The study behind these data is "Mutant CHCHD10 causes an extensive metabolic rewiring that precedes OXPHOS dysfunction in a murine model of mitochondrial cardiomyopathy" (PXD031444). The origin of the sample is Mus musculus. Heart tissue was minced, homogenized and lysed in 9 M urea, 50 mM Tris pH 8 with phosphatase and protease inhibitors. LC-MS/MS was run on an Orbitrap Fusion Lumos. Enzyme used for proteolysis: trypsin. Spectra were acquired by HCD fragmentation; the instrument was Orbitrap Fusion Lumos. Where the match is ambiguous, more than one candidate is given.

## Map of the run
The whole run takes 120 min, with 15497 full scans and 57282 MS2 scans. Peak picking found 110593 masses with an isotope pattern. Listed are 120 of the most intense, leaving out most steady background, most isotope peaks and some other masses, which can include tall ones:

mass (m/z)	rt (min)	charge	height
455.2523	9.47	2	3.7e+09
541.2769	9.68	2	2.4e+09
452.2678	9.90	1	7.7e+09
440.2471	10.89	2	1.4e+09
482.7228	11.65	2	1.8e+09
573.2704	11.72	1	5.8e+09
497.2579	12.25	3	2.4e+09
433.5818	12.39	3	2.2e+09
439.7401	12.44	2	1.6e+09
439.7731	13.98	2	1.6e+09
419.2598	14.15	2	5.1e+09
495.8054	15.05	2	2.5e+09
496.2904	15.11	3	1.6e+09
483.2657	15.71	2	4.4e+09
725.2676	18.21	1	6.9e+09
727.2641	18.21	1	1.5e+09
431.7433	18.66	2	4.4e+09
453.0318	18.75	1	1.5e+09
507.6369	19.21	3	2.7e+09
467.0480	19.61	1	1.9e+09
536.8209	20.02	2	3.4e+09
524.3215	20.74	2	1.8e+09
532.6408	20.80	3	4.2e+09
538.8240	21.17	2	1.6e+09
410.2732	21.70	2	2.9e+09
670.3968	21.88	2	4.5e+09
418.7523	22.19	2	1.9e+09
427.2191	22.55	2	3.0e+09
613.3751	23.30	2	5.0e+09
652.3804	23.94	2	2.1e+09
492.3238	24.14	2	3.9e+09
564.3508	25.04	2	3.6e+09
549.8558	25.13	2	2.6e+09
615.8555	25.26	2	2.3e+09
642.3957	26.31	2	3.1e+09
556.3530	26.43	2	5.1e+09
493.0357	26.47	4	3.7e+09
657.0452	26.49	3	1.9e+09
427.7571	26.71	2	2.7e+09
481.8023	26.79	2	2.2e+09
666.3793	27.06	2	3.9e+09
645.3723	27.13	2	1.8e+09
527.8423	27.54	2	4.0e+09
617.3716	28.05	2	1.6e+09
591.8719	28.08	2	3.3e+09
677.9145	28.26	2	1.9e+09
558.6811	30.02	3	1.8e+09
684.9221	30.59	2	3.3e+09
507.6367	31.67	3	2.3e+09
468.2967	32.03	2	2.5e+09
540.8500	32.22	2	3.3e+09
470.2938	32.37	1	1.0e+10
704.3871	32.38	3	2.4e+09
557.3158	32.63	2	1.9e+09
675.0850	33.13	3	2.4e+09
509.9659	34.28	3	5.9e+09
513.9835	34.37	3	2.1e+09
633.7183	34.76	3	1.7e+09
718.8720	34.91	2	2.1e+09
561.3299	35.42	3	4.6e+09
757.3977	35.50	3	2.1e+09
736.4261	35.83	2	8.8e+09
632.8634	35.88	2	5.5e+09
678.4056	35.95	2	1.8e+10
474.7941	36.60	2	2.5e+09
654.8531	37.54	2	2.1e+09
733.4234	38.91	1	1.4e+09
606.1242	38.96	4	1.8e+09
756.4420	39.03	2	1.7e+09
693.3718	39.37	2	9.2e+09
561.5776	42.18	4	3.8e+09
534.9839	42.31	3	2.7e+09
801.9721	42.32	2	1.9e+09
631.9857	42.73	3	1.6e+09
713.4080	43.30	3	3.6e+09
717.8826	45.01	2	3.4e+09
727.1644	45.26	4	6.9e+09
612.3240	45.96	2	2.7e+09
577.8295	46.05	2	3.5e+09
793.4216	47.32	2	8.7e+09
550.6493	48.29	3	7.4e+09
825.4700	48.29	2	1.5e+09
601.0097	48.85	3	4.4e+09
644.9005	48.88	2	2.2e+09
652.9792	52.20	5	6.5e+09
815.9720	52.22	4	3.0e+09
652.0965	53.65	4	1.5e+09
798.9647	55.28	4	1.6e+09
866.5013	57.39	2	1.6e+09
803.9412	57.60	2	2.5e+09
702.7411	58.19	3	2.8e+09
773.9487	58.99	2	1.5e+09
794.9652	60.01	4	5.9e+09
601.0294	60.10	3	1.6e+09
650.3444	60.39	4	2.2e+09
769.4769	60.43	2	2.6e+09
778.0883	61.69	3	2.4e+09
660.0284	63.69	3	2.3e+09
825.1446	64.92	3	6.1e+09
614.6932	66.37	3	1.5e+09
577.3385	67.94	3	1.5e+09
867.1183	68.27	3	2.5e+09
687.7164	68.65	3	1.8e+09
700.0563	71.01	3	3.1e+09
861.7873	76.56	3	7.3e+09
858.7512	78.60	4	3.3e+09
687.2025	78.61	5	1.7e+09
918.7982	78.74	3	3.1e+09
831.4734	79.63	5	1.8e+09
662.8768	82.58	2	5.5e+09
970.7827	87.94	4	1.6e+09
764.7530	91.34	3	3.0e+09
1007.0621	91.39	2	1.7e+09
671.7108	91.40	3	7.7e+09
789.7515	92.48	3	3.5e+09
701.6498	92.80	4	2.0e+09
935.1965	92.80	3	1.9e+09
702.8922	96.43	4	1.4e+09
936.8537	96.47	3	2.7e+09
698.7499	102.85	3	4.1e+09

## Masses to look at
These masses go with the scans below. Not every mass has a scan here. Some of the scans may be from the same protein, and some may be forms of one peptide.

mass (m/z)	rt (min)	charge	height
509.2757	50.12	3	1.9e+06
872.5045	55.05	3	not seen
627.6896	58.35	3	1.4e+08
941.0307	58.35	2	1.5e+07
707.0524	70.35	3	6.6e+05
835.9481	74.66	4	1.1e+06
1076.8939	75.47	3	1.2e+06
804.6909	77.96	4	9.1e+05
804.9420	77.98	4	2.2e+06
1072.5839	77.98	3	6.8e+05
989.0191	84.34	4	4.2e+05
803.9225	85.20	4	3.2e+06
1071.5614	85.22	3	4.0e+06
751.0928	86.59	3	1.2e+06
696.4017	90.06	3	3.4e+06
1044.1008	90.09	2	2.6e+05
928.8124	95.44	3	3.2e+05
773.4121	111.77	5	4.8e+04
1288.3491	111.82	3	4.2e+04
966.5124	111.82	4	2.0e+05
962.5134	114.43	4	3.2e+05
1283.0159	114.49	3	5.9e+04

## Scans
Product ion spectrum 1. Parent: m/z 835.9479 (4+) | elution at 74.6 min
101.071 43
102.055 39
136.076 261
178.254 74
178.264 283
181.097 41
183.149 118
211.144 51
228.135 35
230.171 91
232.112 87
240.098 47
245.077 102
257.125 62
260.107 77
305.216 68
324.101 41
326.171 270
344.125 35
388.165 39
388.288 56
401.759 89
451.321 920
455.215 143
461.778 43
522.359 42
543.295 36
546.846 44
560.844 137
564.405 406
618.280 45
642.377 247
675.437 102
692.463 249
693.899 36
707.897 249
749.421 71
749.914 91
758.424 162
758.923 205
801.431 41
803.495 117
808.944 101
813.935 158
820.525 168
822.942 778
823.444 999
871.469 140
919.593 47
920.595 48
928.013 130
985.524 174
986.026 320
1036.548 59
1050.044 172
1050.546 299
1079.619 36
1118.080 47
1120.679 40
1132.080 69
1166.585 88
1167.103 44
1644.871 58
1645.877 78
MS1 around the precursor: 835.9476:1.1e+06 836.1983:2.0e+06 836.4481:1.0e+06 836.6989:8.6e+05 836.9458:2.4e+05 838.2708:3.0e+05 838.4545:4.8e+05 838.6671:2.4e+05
Call: [TMTpro]-KRGFEVVYMTEPIDEYC[Carbamidomethyl]VQQLK[TMTpro]
Conf.: favoured
Alternative assignments: K[TMTpro]RGFEVVYMTEPIDEYC[Carbamidomethyl]VQQLK[TMTpro], outside chance
Too few site-determining ions to place the modification firmly.
Fragment annotation (first sequence): 823.444 [b11++ M+1] | 451.321 [y1] | 822.942 [b11++] | 564.405 [y2] | 986.026 [b14++ M+1] | 1050.546 [b15++ M+1] | 326.171 [internal PID] | 136.076 [imm Y] | 707.897 [b9++] | 692.463 [y3] | 642.377 [b8++] | 758.923 [b10++ M+1] | 985.524 [b14++] | 1050.044 [b15++] | 820.525 [y4] | 758.424 [b10++] | 813.935 [b11-H2O++] | 455.215 [internal EPID] | 871.469 [b12++] | 560.844 [b7++] | 928.013 [b13++] | 183.149 [internal PI-CO] | 803.495 [y4-NH3] | 245.077 [internal DE] | 675.437 [y3-NH3] | 749.914 [b10-NH3++] | 232.112 [internal C[Carbamidomethyl]V-CO] | 1645.877 [b11 M+1] | 260.107 [internal C[Carbamidomethyl]V] | 749.421 [b10-H2O++] | 305.216 [cleaved tag] | 257.125 [internal QQ] | 1644.871 [b11] | 211.144 [internal PI] | 920.595 [y5 M+1] | 919.593 [y5] | 618.280 [internal PIDEY] | 461.778 [b5++] | 101.071 [imm Q] | 324.101 [internal YC[Carbamidomethyl]] | 1120.679 [b7] | 102.055 [imm E] | 388.165 [internal C[Carbamidomethyl]VQ] | 1079.619 [y6] | 228.135 [internal VQ]

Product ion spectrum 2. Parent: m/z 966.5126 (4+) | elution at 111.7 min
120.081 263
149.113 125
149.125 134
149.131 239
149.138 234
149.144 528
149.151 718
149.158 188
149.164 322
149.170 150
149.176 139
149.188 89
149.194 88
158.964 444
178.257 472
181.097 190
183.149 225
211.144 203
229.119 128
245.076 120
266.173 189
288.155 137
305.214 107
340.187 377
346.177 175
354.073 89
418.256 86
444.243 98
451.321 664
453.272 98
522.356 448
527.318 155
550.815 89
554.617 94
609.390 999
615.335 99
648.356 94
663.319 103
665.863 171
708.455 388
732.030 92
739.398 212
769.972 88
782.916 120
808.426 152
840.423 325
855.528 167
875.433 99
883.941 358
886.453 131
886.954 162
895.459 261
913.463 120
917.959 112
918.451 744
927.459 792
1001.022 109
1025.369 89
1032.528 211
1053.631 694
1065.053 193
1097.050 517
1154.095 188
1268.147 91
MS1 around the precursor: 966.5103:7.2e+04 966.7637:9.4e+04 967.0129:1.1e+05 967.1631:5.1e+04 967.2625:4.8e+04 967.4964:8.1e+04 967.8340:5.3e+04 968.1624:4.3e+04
Call: [TMTpro]-M[Oxidation]K[TMTpro]ESETFSDSSPIEIIDEFPTFVSAK[TMTpro]
Conf.: secure
Fragment annotation: 609.390 [y3] | 927.459 [b11++] | 918.451 [b11-H2O++] | 1053.631 [y7] | 451.321 [y1] | 1097.050 [b14++] | 522.356 [y2] | 708.455 [y4] | 340.187 [internal PIE] | 883.941 [b10++] | 840.423 [b9++] | 120.081 [imm F] | 183.149 [internal PI-CO] | 739.398 [b7++] | 1032.528 [b13++] | 211.144 [internal PI] | 346.177 [internal FPT] | 665.863 [b6++] | 855.528 [y5] | 527.318 [y7++] | 229.119 [internal ID] | 782.916 [b8++] | 245.076 [internal DE] | 305.214 [cleaved tag] | 615.335 [b5++] | 875.433 [b10-NH3++] | 453.272 [internal PIEI] | 550.815 [b4++]

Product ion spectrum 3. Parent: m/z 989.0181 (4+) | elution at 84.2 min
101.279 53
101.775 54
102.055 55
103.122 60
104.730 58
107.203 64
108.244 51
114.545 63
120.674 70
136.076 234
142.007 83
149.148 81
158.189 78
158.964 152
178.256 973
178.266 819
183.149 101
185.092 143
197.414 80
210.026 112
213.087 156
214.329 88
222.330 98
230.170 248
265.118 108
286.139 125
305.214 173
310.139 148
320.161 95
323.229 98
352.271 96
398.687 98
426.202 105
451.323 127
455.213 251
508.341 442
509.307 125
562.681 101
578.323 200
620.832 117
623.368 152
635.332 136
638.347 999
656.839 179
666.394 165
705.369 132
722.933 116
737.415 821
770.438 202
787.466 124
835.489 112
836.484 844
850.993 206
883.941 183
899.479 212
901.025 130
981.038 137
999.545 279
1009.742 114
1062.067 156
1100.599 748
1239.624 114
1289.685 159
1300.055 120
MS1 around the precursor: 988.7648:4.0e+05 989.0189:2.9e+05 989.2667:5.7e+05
Call: [TMTpro]-GFEVVYM[Oxidation]TEPIDEYC[Carbamidomethyl]VQQLK[TMTpro]EFDGK[TMTpro]
Conf.: probable
Fragment annotation: 638.347 [b3] | 836.484 [b5] | 737.415 [b4] | 508.341 [y2] | 999.545 [b6] | 455.213 [internal EPID] | 136.076 [imm Y] | 899.479 [y5] | 850.993 [y9++] | 770.438 [y4] | 305.214 [cleaved tag] | 666.394 [y6++] | 1062.067 [y12++] | 623.368 [y3] | 451.323 [y1] | 509.307 [b2] | 722.933 [y7++] | 102.055 [imm E]

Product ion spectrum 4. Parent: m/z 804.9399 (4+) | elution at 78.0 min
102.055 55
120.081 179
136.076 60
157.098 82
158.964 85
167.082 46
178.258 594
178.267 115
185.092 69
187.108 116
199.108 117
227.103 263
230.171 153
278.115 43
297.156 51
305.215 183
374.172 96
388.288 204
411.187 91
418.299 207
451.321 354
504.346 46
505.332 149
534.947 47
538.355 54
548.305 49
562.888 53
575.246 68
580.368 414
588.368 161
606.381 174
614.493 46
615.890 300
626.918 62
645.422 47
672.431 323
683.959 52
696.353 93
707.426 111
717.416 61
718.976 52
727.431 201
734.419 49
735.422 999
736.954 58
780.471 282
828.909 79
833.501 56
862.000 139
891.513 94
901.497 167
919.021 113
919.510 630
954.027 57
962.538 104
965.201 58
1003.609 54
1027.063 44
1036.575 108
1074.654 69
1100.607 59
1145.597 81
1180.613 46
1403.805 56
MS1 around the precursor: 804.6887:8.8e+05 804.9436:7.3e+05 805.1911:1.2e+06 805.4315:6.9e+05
Call: [TMTpro]-LSTEPSPEFSNYSEIAK[TMTpro]FEK[TMTpro] picked at isotope +1
Conf.: secure
Fragment annotation: 735.422 [b4] | 919.510 [b6] | 580.368 [y2] | 451.321 [y1] | 672.431 [y6++] | 615.890 [y5++] | 780.471 [y8++] | 227.103 [internal EP] | 418.299 [b1] | 727.431 [y3] | 305.215 [cleaved tag] | 120.081 [imm F] | 606.381 [b3] | 901.497 [b6-H2O] | 588.368 [b3-H2O] | 505.332 [b2] | 862.000 [y9++] | 199.108 [internal EP-CO] | 919.021 [y10++] | 707.426 [a4] | 962.538 [y11++] | 374.172 [internal PEF] | 891.513 [a6] | 411.187 [internal EPSP] | 157.098 [internal PS-CO] | 1145.597 [b8] | 185.092 [internal PS] | 575.246 [internal PEFSN] | 717.416 [b4-H2O] | 136.076 [imm Y] | 1100.607 [y13++] | 736.954 [y7++] | 954.027 [y11-NH3++] | 102.055 [imm E] | 504.346 [internal AK[TMTpro]] | 167.082 [internal PS-H2O] | 1027.063 [y12-H2O++] | 278.115 [internal NY]

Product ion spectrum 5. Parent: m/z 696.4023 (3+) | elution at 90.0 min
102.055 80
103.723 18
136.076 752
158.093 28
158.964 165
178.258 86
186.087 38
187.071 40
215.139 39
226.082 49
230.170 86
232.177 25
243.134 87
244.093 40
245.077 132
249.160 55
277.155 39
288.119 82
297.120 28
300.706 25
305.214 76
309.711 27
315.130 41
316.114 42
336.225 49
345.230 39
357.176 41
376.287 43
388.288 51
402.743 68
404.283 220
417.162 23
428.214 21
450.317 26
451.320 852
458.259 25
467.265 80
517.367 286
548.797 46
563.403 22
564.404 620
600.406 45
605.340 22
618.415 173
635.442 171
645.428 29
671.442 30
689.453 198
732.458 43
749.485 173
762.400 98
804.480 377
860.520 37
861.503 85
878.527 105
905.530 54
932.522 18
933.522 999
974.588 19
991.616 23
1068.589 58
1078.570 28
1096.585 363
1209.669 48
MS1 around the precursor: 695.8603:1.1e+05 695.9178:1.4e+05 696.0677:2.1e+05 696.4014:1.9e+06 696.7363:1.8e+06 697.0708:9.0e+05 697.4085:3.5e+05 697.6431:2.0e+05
Call: [TMTpro]-VITADEYLENALK[TMTpro]
Conf.: secure
Fragment annotation: 933.522 [b6] | 451.320 [y1] | 136.076 [imm Y] | 564.404 [y2] | 804.480 [b5] | 1096.585 [b7] | 517.367 [b2] | 404.283 [b1] | 689.453 [b4] | 618.415 [b3] | 749.485 [y4] | 635.442 [y3] | 245.077 [internal DE] | 878.527 [y5] | 243.134 [internal LE] | 861.503 [y5-NH3] | 288.119 [internal TAD] | 102.055 [imm E] | 305.214 [cleaved tag] | 1068.589 [a7] | 249.160 [internal YL-CO] | 905.530 [a6] | 226.082 [internal EN-H2O] | 1209.669 [b8] | 600.406 [b3-H2O] | 732.458 [y4-NH3] | 376.287 [a1] | 316.114 [internal ADE] | 315.130 [internal ENA] | 357.176 [internal LEN] | 244.093 [internal EN] | 187.071 [internal AD] | 215.139 [internal IT] | 277.155 [internal YL] | 186.087 [internal NA] | 860.520 [y5-H2O] | 671.442 [b4-H2O] | 1078.570 [b7-H2O] | 158.093 [internal NA-CO] | 297.120 [internal ENA-H2O] | 309.711 [y3-NH3++] | 991.616 [y6] | 417.162 [internal TADE] | 428.214 [internal LENA] | 974.588 [y6-NH3]

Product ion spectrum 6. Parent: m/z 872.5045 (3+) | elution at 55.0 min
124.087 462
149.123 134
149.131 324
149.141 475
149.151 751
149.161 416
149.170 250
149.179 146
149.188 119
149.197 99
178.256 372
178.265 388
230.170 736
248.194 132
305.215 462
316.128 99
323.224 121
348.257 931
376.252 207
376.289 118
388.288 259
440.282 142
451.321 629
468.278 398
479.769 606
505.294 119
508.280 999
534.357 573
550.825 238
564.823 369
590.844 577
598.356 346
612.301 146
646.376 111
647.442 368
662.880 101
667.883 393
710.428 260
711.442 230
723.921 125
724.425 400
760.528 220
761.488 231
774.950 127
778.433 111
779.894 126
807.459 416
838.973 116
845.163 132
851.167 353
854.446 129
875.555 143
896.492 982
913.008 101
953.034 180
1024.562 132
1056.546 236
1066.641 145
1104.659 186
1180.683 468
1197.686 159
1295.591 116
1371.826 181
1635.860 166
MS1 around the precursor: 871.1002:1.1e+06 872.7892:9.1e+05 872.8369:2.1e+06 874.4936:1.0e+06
Call: [TMTpro]-AEK[TMTpro]ENPGLTQDIIM[Oxidation]K[TMTpro]
Conf.: secure
Fragment annotation: 896.492 [b11++] | 348.257 [a1] | 451.321 [y1] | 590.844 [b5++] | 534.357 [y2-CH4SO] | 1180.683 [b5] | 305.215 [cleaved tag] | 724.425 [b8++] | 667.883 [b7++] | 647.442 [y3-CH4SO] | 851.167 [parent-CH4SO+++] | 598.356 [y2] | 711.442 [y3] | 760.528 [y4-CH4SO] | 376.252 [b1] | 1104.659 [y7-CH4SO] | 1371.826 [y10-CH4SO] | 953.034 [b12++] | 612.301 [internal PGLTQD] | 1066.641 [b4] | 875.555 [y5-CH4SO] | 774.950 [b9++] | 505.294 [b2] | 838.973 [b10++]

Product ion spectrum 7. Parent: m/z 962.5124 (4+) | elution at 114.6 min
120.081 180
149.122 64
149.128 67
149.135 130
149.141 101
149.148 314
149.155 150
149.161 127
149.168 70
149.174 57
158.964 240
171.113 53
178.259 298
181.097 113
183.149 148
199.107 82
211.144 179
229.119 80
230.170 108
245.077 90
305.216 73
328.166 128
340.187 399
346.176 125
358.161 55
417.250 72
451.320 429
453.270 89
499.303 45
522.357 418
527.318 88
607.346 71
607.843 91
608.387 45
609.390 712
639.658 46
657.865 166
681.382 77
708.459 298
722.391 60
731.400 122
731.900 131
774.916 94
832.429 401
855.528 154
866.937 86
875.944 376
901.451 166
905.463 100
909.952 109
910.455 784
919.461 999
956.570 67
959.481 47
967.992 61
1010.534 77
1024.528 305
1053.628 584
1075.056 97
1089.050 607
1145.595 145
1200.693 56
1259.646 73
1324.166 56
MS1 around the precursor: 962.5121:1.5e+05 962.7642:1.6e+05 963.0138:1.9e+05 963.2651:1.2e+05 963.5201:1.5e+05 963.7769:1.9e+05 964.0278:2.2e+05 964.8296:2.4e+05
Against scan 2, the neutral mass is about 16.00 Da lighter. Recurring here: scan 2's y1, y2, y3, y4, y5, y7 and y7++. Shifted by that mass, divided by the ion's charge: scan 2's b5++ to 607.346, b6++ to 657.865, b7++ to 731.400, b8++ to 774.916, b9++ to 832.429.
Call: [TMTpro]-MK[TMTpro]ESETFSDSSPIEIIDEFPTFVSAK[TMTpro]
Conf.: secure
Fragment annotation: 919.461 [b11++] | 910.455 [b11-H2O++] | 609.390 [y3] | 1089.050 [b14++] | 1053.628 [y7] | 451.320 [y1] | 522.357 [y2] | 832.429 [b9++] | 340.187 [internal PIE] | 875.944 [b10++] | 1024.528 [b13++] | 708.459 [y4] | 120.081 [imm F] | 211.144 [internal PI] | 657.865 [b6++] | 855.528 [y5] | 183.149 [internal PI-CO] | 1145.595 [b15++] | 731.900 [b7++ M+1] | 328.166 [internal FPT-H2O] | 346.176 [internal FPT] | 731.400 [b7++] | 181.097 [internal PT-H2O] | 774.916 [b8++] | 607.843 [b5++ M+1] | 245.077 [internal DE] | 453.270 [internal PIEI] | 527.318 [y7++] | 866.937 [b10-H2O++] | 199.107 [internal PT] | 229.119 [internal ID] | 681.382 [internal PIEIID] | 1259.646 [b17++] | 305.216 [cleaved tag] | 607.346 [b5++] | 956.570 [y6] | 967.992 [b12++] | 722.391 [b7-H2O++] | 1200.693 [y8] | 1324.166 [b18++] | 358.161 [internal IDE] | 171.113 [internal PT-CO] | 959.481 [b12-NH3++] | 499.303 [b3++]

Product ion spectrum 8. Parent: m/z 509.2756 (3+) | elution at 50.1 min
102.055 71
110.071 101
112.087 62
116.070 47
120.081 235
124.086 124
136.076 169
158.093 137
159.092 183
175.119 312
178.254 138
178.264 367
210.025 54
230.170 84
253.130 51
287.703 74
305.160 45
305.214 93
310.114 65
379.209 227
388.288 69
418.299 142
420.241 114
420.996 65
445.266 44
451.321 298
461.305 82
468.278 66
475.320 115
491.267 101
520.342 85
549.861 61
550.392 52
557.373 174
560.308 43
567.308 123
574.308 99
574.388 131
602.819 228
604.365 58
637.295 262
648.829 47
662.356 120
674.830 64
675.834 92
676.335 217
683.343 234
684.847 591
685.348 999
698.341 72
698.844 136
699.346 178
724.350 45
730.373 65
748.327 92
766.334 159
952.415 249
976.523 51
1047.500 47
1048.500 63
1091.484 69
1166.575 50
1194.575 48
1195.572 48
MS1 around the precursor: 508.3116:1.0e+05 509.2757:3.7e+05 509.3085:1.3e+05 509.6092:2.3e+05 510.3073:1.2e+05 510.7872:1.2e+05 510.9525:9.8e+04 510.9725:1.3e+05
Call: [TMTpro]-LRWEEEGFR
Conf.: secure
Fragment annotation: 175.119 [y1] | 637.295 [y5] | 952.415 [y7] | 120.081 [imm F] | 602.819 [b7++] | 379.209 [y3] | 159.092 [imm W] | 557.373 [b2-NH3] | 766.334 [y6] | 418.299 [b1] | 158.093 [y1-NH3] | 574.308 [b6++] | 305.214 [cleaved tag] | 748.327 [y6-H2O] | 287.703 [b2++] | 102.055 [imm E] | 1091.484 [y8-NH3] | 112.087 [imm R-NH3] | 305.160 [y2-NH3] | 445.266 [b4++]

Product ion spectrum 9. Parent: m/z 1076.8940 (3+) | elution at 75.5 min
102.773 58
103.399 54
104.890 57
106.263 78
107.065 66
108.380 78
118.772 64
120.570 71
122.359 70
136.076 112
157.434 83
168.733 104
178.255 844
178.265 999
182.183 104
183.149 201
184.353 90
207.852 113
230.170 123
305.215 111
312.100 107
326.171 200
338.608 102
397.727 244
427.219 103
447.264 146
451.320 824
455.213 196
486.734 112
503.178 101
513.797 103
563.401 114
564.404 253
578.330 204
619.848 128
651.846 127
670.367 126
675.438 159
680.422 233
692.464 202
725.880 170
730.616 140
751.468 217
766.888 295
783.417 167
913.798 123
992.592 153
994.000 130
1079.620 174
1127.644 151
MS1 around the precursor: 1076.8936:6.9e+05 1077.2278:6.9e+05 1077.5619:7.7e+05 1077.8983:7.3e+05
Call: [TMTpro]-RGFEVVYM[Oxidation]TEPIDEYC[Carbamidomethyl]VQQLK[TMTpro]
Conf.: secure
Fragment annotation: 451.320 [y1] | 766.888 [b10++] | 564.404 [y2] | 397.727 [b4++] | 578.330 [b7++] | 692.464 [y3] | 326.171 [internal PID] | 455.213 [internal EPID] | 1079.620 [y6] | 675.438 [y3-NH3] | 992.592 [b6] | 447.264 [b5++] | 994.000 [b14++] | 651.846 [b8++] | 136.076 [imm Y] | 305.215 [cleaved tag]

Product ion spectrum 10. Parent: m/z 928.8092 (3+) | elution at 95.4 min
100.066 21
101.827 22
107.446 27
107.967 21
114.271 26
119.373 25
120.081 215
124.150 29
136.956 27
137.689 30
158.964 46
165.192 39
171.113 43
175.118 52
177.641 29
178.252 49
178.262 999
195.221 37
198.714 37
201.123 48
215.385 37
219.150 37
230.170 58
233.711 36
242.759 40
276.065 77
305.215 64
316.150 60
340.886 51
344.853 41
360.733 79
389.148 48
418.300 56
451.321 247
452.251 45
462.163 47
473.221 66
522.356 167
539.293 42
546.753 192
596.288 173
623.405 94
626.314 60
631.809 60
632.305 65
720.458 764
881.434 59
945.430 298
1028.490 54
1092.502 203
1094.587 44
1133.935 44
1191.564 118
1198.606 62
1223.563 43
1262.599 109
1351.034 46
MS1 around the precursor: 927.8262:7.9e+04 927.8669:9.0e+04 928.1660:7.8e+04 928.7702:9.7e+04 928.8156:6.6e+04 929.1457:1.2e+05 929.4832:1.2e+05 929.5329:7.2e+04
Call: [TMTpro]-M[Oxidation]SSFGDFVALSDIC[Carbamidomethyl]DVPTAK[TMTpro]
Conf.: secure
Fragment annotation: 720.458 [y4] | 945.430 [b6] | 451.321 [y1] | 120.081 [imm F] | 1092.502 [b7] | 522.356 [y2] | 1191.564 [b8] | 1262.599 [b9] | 623.405 [y3] | 360.733 [y4++] | 276.065 [internal C[Carbamidomethyl]D] | 305.215 [cleaved tag] | 1198.606 [b9-CH4SO] | 626.314 [b3] | 316.150 [internal LSD] | 881.434 [b6-CH4SO] | 389.148 [internal DIC[Carbamidomethyl]] | 201.123 [internal LS] | 452.251 [b1] | 1094.587 [y7] | 171.113 [internal VA]

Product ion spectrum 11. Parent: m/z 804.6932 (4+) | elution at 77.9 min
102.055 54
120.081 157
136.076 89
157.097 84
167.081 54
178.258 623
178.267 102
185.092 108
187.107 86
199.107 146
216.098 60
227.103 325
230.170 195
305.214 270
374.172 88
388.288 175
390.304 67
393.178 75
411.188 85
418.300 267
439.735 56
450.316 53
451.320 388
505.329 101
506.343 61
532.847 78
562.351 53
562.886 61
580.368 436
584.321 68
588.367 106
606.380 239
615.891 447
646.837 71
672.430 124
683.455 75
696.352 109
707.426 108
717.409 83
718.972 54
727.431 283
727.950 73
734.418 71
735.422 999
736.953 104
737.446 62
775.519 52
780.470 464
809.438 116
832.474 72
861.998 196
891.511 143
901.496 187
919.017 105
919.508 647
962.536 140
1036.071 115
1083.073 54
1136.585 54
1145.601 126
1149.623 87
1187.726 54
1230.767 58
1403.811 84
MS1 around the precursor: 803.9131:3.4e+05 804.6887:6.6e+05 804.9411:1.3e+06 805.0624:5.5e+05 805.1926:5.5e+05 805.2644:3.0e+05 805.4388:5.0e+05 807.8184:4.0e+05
Call: [TMTpro]-LSTEPSPEFSNYSEIAK[TMTpro]FEK[TMTpro]
Conf.: secure
Fragment annotation: 735.422 [b4] | 919.508 [b6] | 780.470 [y8++] | 615.891 [y5++] | 580.368 [y2] | 451.320 [y1] | 227.103 [internal EP] | 727.431 [y3] | 305.214 [cleaved tag] | 418.300 [b1] | 606.380 [b3] | 861.998 [y9++] | 901.496 [b6-H2O] | 120.081 [imm F] | 199.107 [internal EP-CO] | 891.511 [a6] | 962.536 [y11++] | 1145.601 [b8] | 672.430 [y6++] | 1036.071 [y12++] | 185.092 [internal PS] | 707.426 [a4] | 588.367 [b3-H2O] | 919.017 [y10++] | 736.953 [y7++] | 505.329 [b2] | 136.076 [imm Y] | 374.172 [internal PEF] | 411.188 [internal EPSP] | 157.097 [internal PS-CO] | 717.409 [b4-H2O] | 727.950 [y7-H2O++] | 832.474 [b5] | 390.304 [a1] | 1230.767 [y5] | 167.081 [internal PS-H2O] | 102.055 [imm E] | 562.351 [y2-H2O]

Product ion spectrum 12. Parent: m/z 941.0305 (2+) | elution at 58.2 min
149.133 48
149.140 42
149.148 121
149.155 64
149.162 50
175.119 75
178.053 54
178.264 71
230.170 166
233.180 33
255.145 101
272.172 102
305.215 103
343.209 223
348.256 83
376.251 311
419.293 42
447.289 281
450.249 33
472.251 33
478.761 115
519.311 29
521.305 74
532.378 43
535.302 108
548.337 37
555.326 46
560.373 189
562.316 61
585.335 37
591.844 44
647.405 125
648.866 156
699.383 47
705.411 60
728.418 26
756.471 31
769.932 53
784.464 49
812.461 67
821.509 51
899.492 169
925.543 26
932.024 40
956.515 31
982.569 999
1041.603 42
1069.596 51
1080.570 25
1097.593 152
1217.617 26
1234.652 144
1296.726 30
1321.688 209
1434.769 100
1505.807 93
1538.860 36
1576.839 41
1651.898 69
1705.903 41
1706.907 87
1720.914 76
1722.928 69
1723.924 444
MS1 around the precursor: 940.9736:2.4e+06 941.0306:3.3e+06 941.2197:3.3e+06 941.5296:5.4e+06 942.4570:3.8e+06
Call: [TMTpro]-AALSHDGILNLEAPR
Conf.: secure
Fragment annotation: 982.569 [y9] | 376.251 [b1] | 447.289 [b2] | 343.209 [y3] | 1321.688 [y12] | 560.373 [b3] | 899.492 [b6] | 648.866 [b10++] | 1097.593 [y10] | 1234.652 [y11] | 647.405 [b4] | 478.761 [b7++] | 535.302 [b8++] | 305.215 [cleaved tag] | 272.172 [y2] | 255.145 [y2-NH3] | 1434.769 [y13] | 1505.807 [y14] | 348.256 [a1] | 175.119 [y1] | 812.461 [y7] | 705.411 [b11++] | 769.932 [b12++] | 1069.596 [b8] | 784.464 [b5] | 699.383 [y6] | 591.844 [b9++] | 532.378 [a3] | 419.293 [a2] | 1041.603 [a8] | 932.024 [parent-H2O++] | 585.335 [y5] | 1538.860 [b12] | 472.251 [y4] | 956.515 [b7] | 756.471 [a5] | 1296.726 [b10] | 1217.617 [y11-NH3] | 925.543 [y8] | 1080.570 [y10-NH3]

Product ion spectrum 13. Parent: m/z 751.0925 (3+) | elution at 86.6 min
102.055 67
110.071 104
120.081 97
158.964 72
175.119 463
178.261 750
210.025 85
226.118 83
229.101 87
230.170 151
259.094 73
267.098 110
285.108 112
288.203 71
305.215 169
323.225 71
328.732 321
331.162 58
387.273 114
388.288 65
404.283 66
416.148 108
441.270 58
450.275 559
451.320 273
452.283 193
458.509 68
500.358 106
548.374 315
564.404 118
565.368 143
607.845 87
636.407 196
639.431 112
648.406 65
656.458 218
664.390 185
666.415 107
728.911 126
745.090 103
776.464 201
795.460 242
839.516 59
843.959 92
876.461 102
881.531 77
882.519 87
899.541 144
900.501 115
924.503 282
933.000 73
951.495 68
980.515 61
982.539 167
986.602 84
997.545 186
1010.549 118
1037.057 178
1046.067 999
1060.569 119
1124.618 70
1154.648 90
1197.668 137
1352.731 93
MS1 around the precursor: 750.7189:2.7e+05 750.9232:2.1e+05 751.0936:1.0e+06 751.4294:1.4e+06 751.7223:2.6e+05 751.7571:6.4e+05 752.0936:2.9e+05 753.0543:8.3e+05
Call: [TMTpro]-FLTEELSLDQDRIVIR
Conf.: secure
Fragment annotation: 450.275 [y7++] | 175.119 [y1] | 328.732 [y5++] | 924.503 [b5] | 795.460 [b4] | 656.458 [y5] | 452.283 [b1] | 997.545 [y8-NH3] | 664.390 [y11++] | 305.215 [cleaved tag] | 982.539 [b14++] | 899.541 [y7] | 565.368 [b2] | 1197.668 [y10-NH3] | 728.911 [y12++] | 900.501 [y15++] | 387.273 [y3] | 639.431 [y5-NH3] | 666.415 [b3] | 500.358 [y4] | 745.090 [parent-H2O+++] | 876.461 [b12++] | 120.081 [imm F] | 1352.731 [b9] | 843.959 [y14++] | 607.845 [y10++] | 882.519 [y7-NH3] | 881.531 [y7-H2O] | 259.094 [internal EE] | 933.000 [b13++] | 288.203 [y2] | 1124.618 [b7] | 102.055 [imm E] | 648.406 [b3-H2O] | 441.270 [y7-H2O++]

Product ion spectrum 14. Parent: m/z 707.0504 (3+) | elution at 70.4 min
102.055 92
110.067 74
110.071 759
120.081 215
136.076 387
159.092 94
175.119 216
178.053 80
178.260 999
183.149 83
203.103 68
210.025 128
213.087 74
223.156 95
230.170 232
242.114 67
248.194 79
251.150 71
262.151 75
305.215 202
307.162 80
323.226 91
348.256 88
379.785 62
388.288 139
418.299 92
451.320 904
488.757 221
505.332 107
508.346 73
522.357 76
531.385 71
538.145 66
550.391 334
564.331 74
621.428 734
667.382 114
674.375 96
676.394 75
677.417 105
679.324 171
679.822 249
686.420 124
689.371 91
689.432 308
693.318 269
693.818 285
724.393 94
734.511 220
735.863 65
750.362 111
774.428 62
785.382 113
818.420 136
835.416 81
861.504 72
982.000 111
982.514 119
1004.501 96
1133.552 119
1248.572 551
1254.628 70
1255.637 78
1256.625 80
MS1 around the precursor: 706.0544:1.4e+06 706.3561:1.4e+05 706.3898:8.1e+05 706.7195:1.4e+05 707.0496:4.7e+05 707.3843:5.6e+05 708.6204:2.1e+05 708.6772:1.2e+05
Call: [TMTpro]-SLTN[Ammonia-loss]DWEDHLAVK[TMTpro]
Conf.: favoured
Fragment annotation: 451.320 [y1] | 110.071 [imm H] | 621.428 [y3] | 1248.572 [b8] | 550.391 [y2] | 693.818 [b9++ M+1] | 693.318 [b9++] | 734.511 [y4] | 305.215 [cleaved tag] | 818.420 [b5] | 1133.552 [b7] | 785.382 [b11++] | 505.332 [b2] | 1004.501 [b6] | 159.092 [imm W] | 102.055 [imm E]

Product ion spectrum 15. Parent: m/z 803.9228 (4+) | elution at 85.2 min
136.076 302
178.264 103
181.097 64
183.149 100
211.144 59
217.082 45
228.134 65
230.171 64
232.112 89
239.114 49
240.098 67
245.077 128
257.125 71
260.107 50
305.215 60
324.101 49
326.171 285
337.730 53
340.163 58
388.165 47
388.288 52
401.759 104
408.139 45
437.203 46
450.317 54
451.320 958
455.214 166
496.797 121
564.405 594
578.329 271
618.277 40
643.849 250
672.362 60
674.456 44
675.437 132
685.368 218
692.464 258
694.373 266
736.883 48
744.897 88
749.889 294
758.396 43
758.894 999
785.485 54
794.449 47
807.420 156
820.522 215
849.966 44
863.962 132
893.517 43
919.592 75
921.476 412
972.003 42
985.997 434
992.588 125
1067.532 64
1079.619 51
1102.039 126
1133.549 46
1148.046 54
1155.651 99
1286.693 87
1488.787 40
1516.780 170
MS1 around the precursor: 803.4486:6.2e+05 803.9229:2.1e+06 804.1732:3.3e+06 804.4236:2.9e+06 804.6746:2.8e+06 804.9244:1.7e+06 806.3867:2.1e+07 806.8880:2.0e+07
Against scan 9, this peptide measures about 16.00 Da lighter. Recurring here: that scan's b6, b7++, y1, y2, y3 and y6. Moved by the same mass, divided by the ion's charge: that scan's b8++ to 643.849, b10++ to 758.894, b14++ to 985.997.
Call: [TMTpro]-RGFEVVYMTEPIDEYC[Carbamidomethyl]VQQLK[TMTpro]
Conf.: secure
Fragment annotation: 758.894 [b10++] | 451.320 [y1] | 564.405 [y2] | 985.997 [b14++] | 921.476 [b13++] | 136.076 [imm Y] | 749.889 [b10-H2O++] | 326.171 [internal PID] | 578.329 [b7++] | 694.373 [b9++] | 692.464 [y3] | 643.849 [b8++] | 685.368 [b9-H2O++] | 820.522 [y4] | 1516.780 [b10] | 455.214 [internal EPID] | 807.420 [b11++] | 675.437 [y3-NH3] | 863.962 [b12++] | 245.077 [internal DE] | 1102.039 [y15-H2O++] | 992.588 [b6] | 496.797 [b6++] | 183.149 [internal PI-CO] | 1155.651 [b7] | 232.112 [internal C[Carbamidomethyl]V-CO] | 1286.693 [b8] | 919.592 [y5] | 257.125 [internal QQ] | 228.134 [internal VQ] | 1067.532 [b15++] | 305.215 [cleaved tag] | 211.144 [internal PI] | 1079.619 [y6] | 260.107 [internal C[Carbamidomethyl]V] | 324.101 [internal YC[Carbamidomethyl]] | 388.165 [internal C[Carbamidomethyl]VQ] | 794.449 [b4] | 217.082 [internal DE-CO] | 408.139 [internal DEY] | 674.456 [y3-H2O] | 893.517 [b5] | 1488.787 [a10] | 618.277 [internal PIDEY]

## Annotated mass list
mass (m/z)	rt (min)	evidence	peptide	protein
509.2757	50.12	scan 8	[TMTpro]-LRWEEEGFR	Uap1l1
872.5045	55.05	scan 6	[TMTpro]-AEK[TMTpro]ENPGLTQDIIM[Oxidation]K[TMTpro]	Pdcd10
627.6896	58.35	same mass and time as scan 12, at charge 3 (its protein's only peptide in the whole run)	[TMTpro]-AALSHDGILNLEAPR	Hspb2 (rests on one peptide)
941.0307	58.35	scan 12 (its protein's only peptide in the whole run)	[TMTpro]-AALSHDGILNLEAPR	Hspb2 (rests on one peptide)
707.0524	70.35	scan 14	[TMTpro]-SLTN[Ammonia-loss]DWEDHLAVK[TMTpro] (uncertain)	Hsp90ab1, if the peptide is right
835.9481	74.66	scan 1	[TMTpro]-KRGFEVVYMTEPIDEYC[Carbamidomethyl]VQQLK[TMTpro] (site uncertain)	Hsp90ab1
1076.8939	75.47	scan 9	[TMTpro]-RGFEVVYM[Oxidation]TEPIDEYC[Carbamidomethyl]VQQLK[TMTpro]	Hsp90ab1
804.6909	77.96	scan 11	[TMTpro]-LSTEPSPEFSNYSEIAK[TMTpro]FEK[TMTpro]	Rtn4
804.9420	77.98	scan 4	[TMTpro]-LSTEPSPEFSNYSEIAK[TMTpro]FEK[TMTpro] picked at isotope +1	Rtn4
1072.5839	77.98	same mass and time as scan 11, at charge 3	[TMTpro]-LSTEPSPEFSNYSEIAK[TMTpro]FEK[TMTpro]	Rtn4
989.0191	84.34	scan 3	[TMTpro]-GFEVVYM[Oxidation]TEPIDEYC[Carbamidomethyl]VQQLK[TMTpro]EFDGK[TMTpro]	Hsp90ab1
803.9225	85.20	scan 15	[TMTpro]-RGFEVVYMTEPIDEYC[Carbamidomethyl]VQQLK[TMTpro]	Hsp90ab1
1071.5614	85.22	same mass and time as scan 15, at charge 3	[TMTpro]-RGFEVVYMTEPIDEYC[Carbamidomethyl]VQQLK[TMTpro]	Hsp90ab1
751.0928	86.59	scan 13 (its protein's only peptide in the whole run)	[TMTpro]-FLTEELSLDQDRIVIR	Ddt (rests on one peptide)
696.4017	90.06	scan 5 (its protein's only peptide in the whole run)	[TMTpro]-VITADEYLENALK[TMTpro]	Gbp7 (rests on one peptide)
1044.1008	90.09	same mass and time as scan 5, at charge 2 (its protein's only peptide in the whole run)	[TMTpro]-VITADEYLENALK[TMTpro]	Gbp7 (rests on one peptide)
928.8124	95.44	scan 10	[TMTpro]-M[Oxidation]SSFGDFVALSDIC[Carbamidomethyl]DVPTAK[TMTpro]	Atic
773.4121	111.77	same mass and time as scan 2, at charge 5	[TMTpro]-M[Oxidation]K[TMTpro]ESETFSDSSPIEIIDEFPTFVSAK[TMTpro]	Rtn4
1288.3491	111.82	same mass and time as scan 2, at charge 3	[TMTpro]-M[Oxidation]K[TMTpro]ESETFSDSSPIEIIDEFPTFVSAK[TMTpro]	Rtn4
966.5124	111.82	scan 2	[TMTpro]-M[Oxidation]K[TMTpro]ESETFSDSSPIEIIDEFPTFVSAK[TMTpro]	Rtn4
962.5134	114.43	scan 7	[TMTpro]-MK[TMTpro]ESETFSDSSPIEIIDEFPTFVSAK[TMTpro]	Rtn4
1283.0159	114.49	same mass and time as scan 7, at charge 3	[TMTpro]-MK[TMTpro]ESETFSDSSPIEIIDEFPTFVSAK[TMTpro]	Rtn4

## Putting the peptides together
- Scans 1, 3, 9 and 15: 3 peptides of Heat shock protein HSP 90-beta (Hsp90ab1, P11499). These scans cover residues 505-531 of its 724 residues. Scan 14 may belong here too.
- Scans 2, 4, 7 and 11: 2 peptides of Reticulon-4 (Rtn4, Q99P72). These scans cover residues 685-704 and 829-854 of its 1162 residues.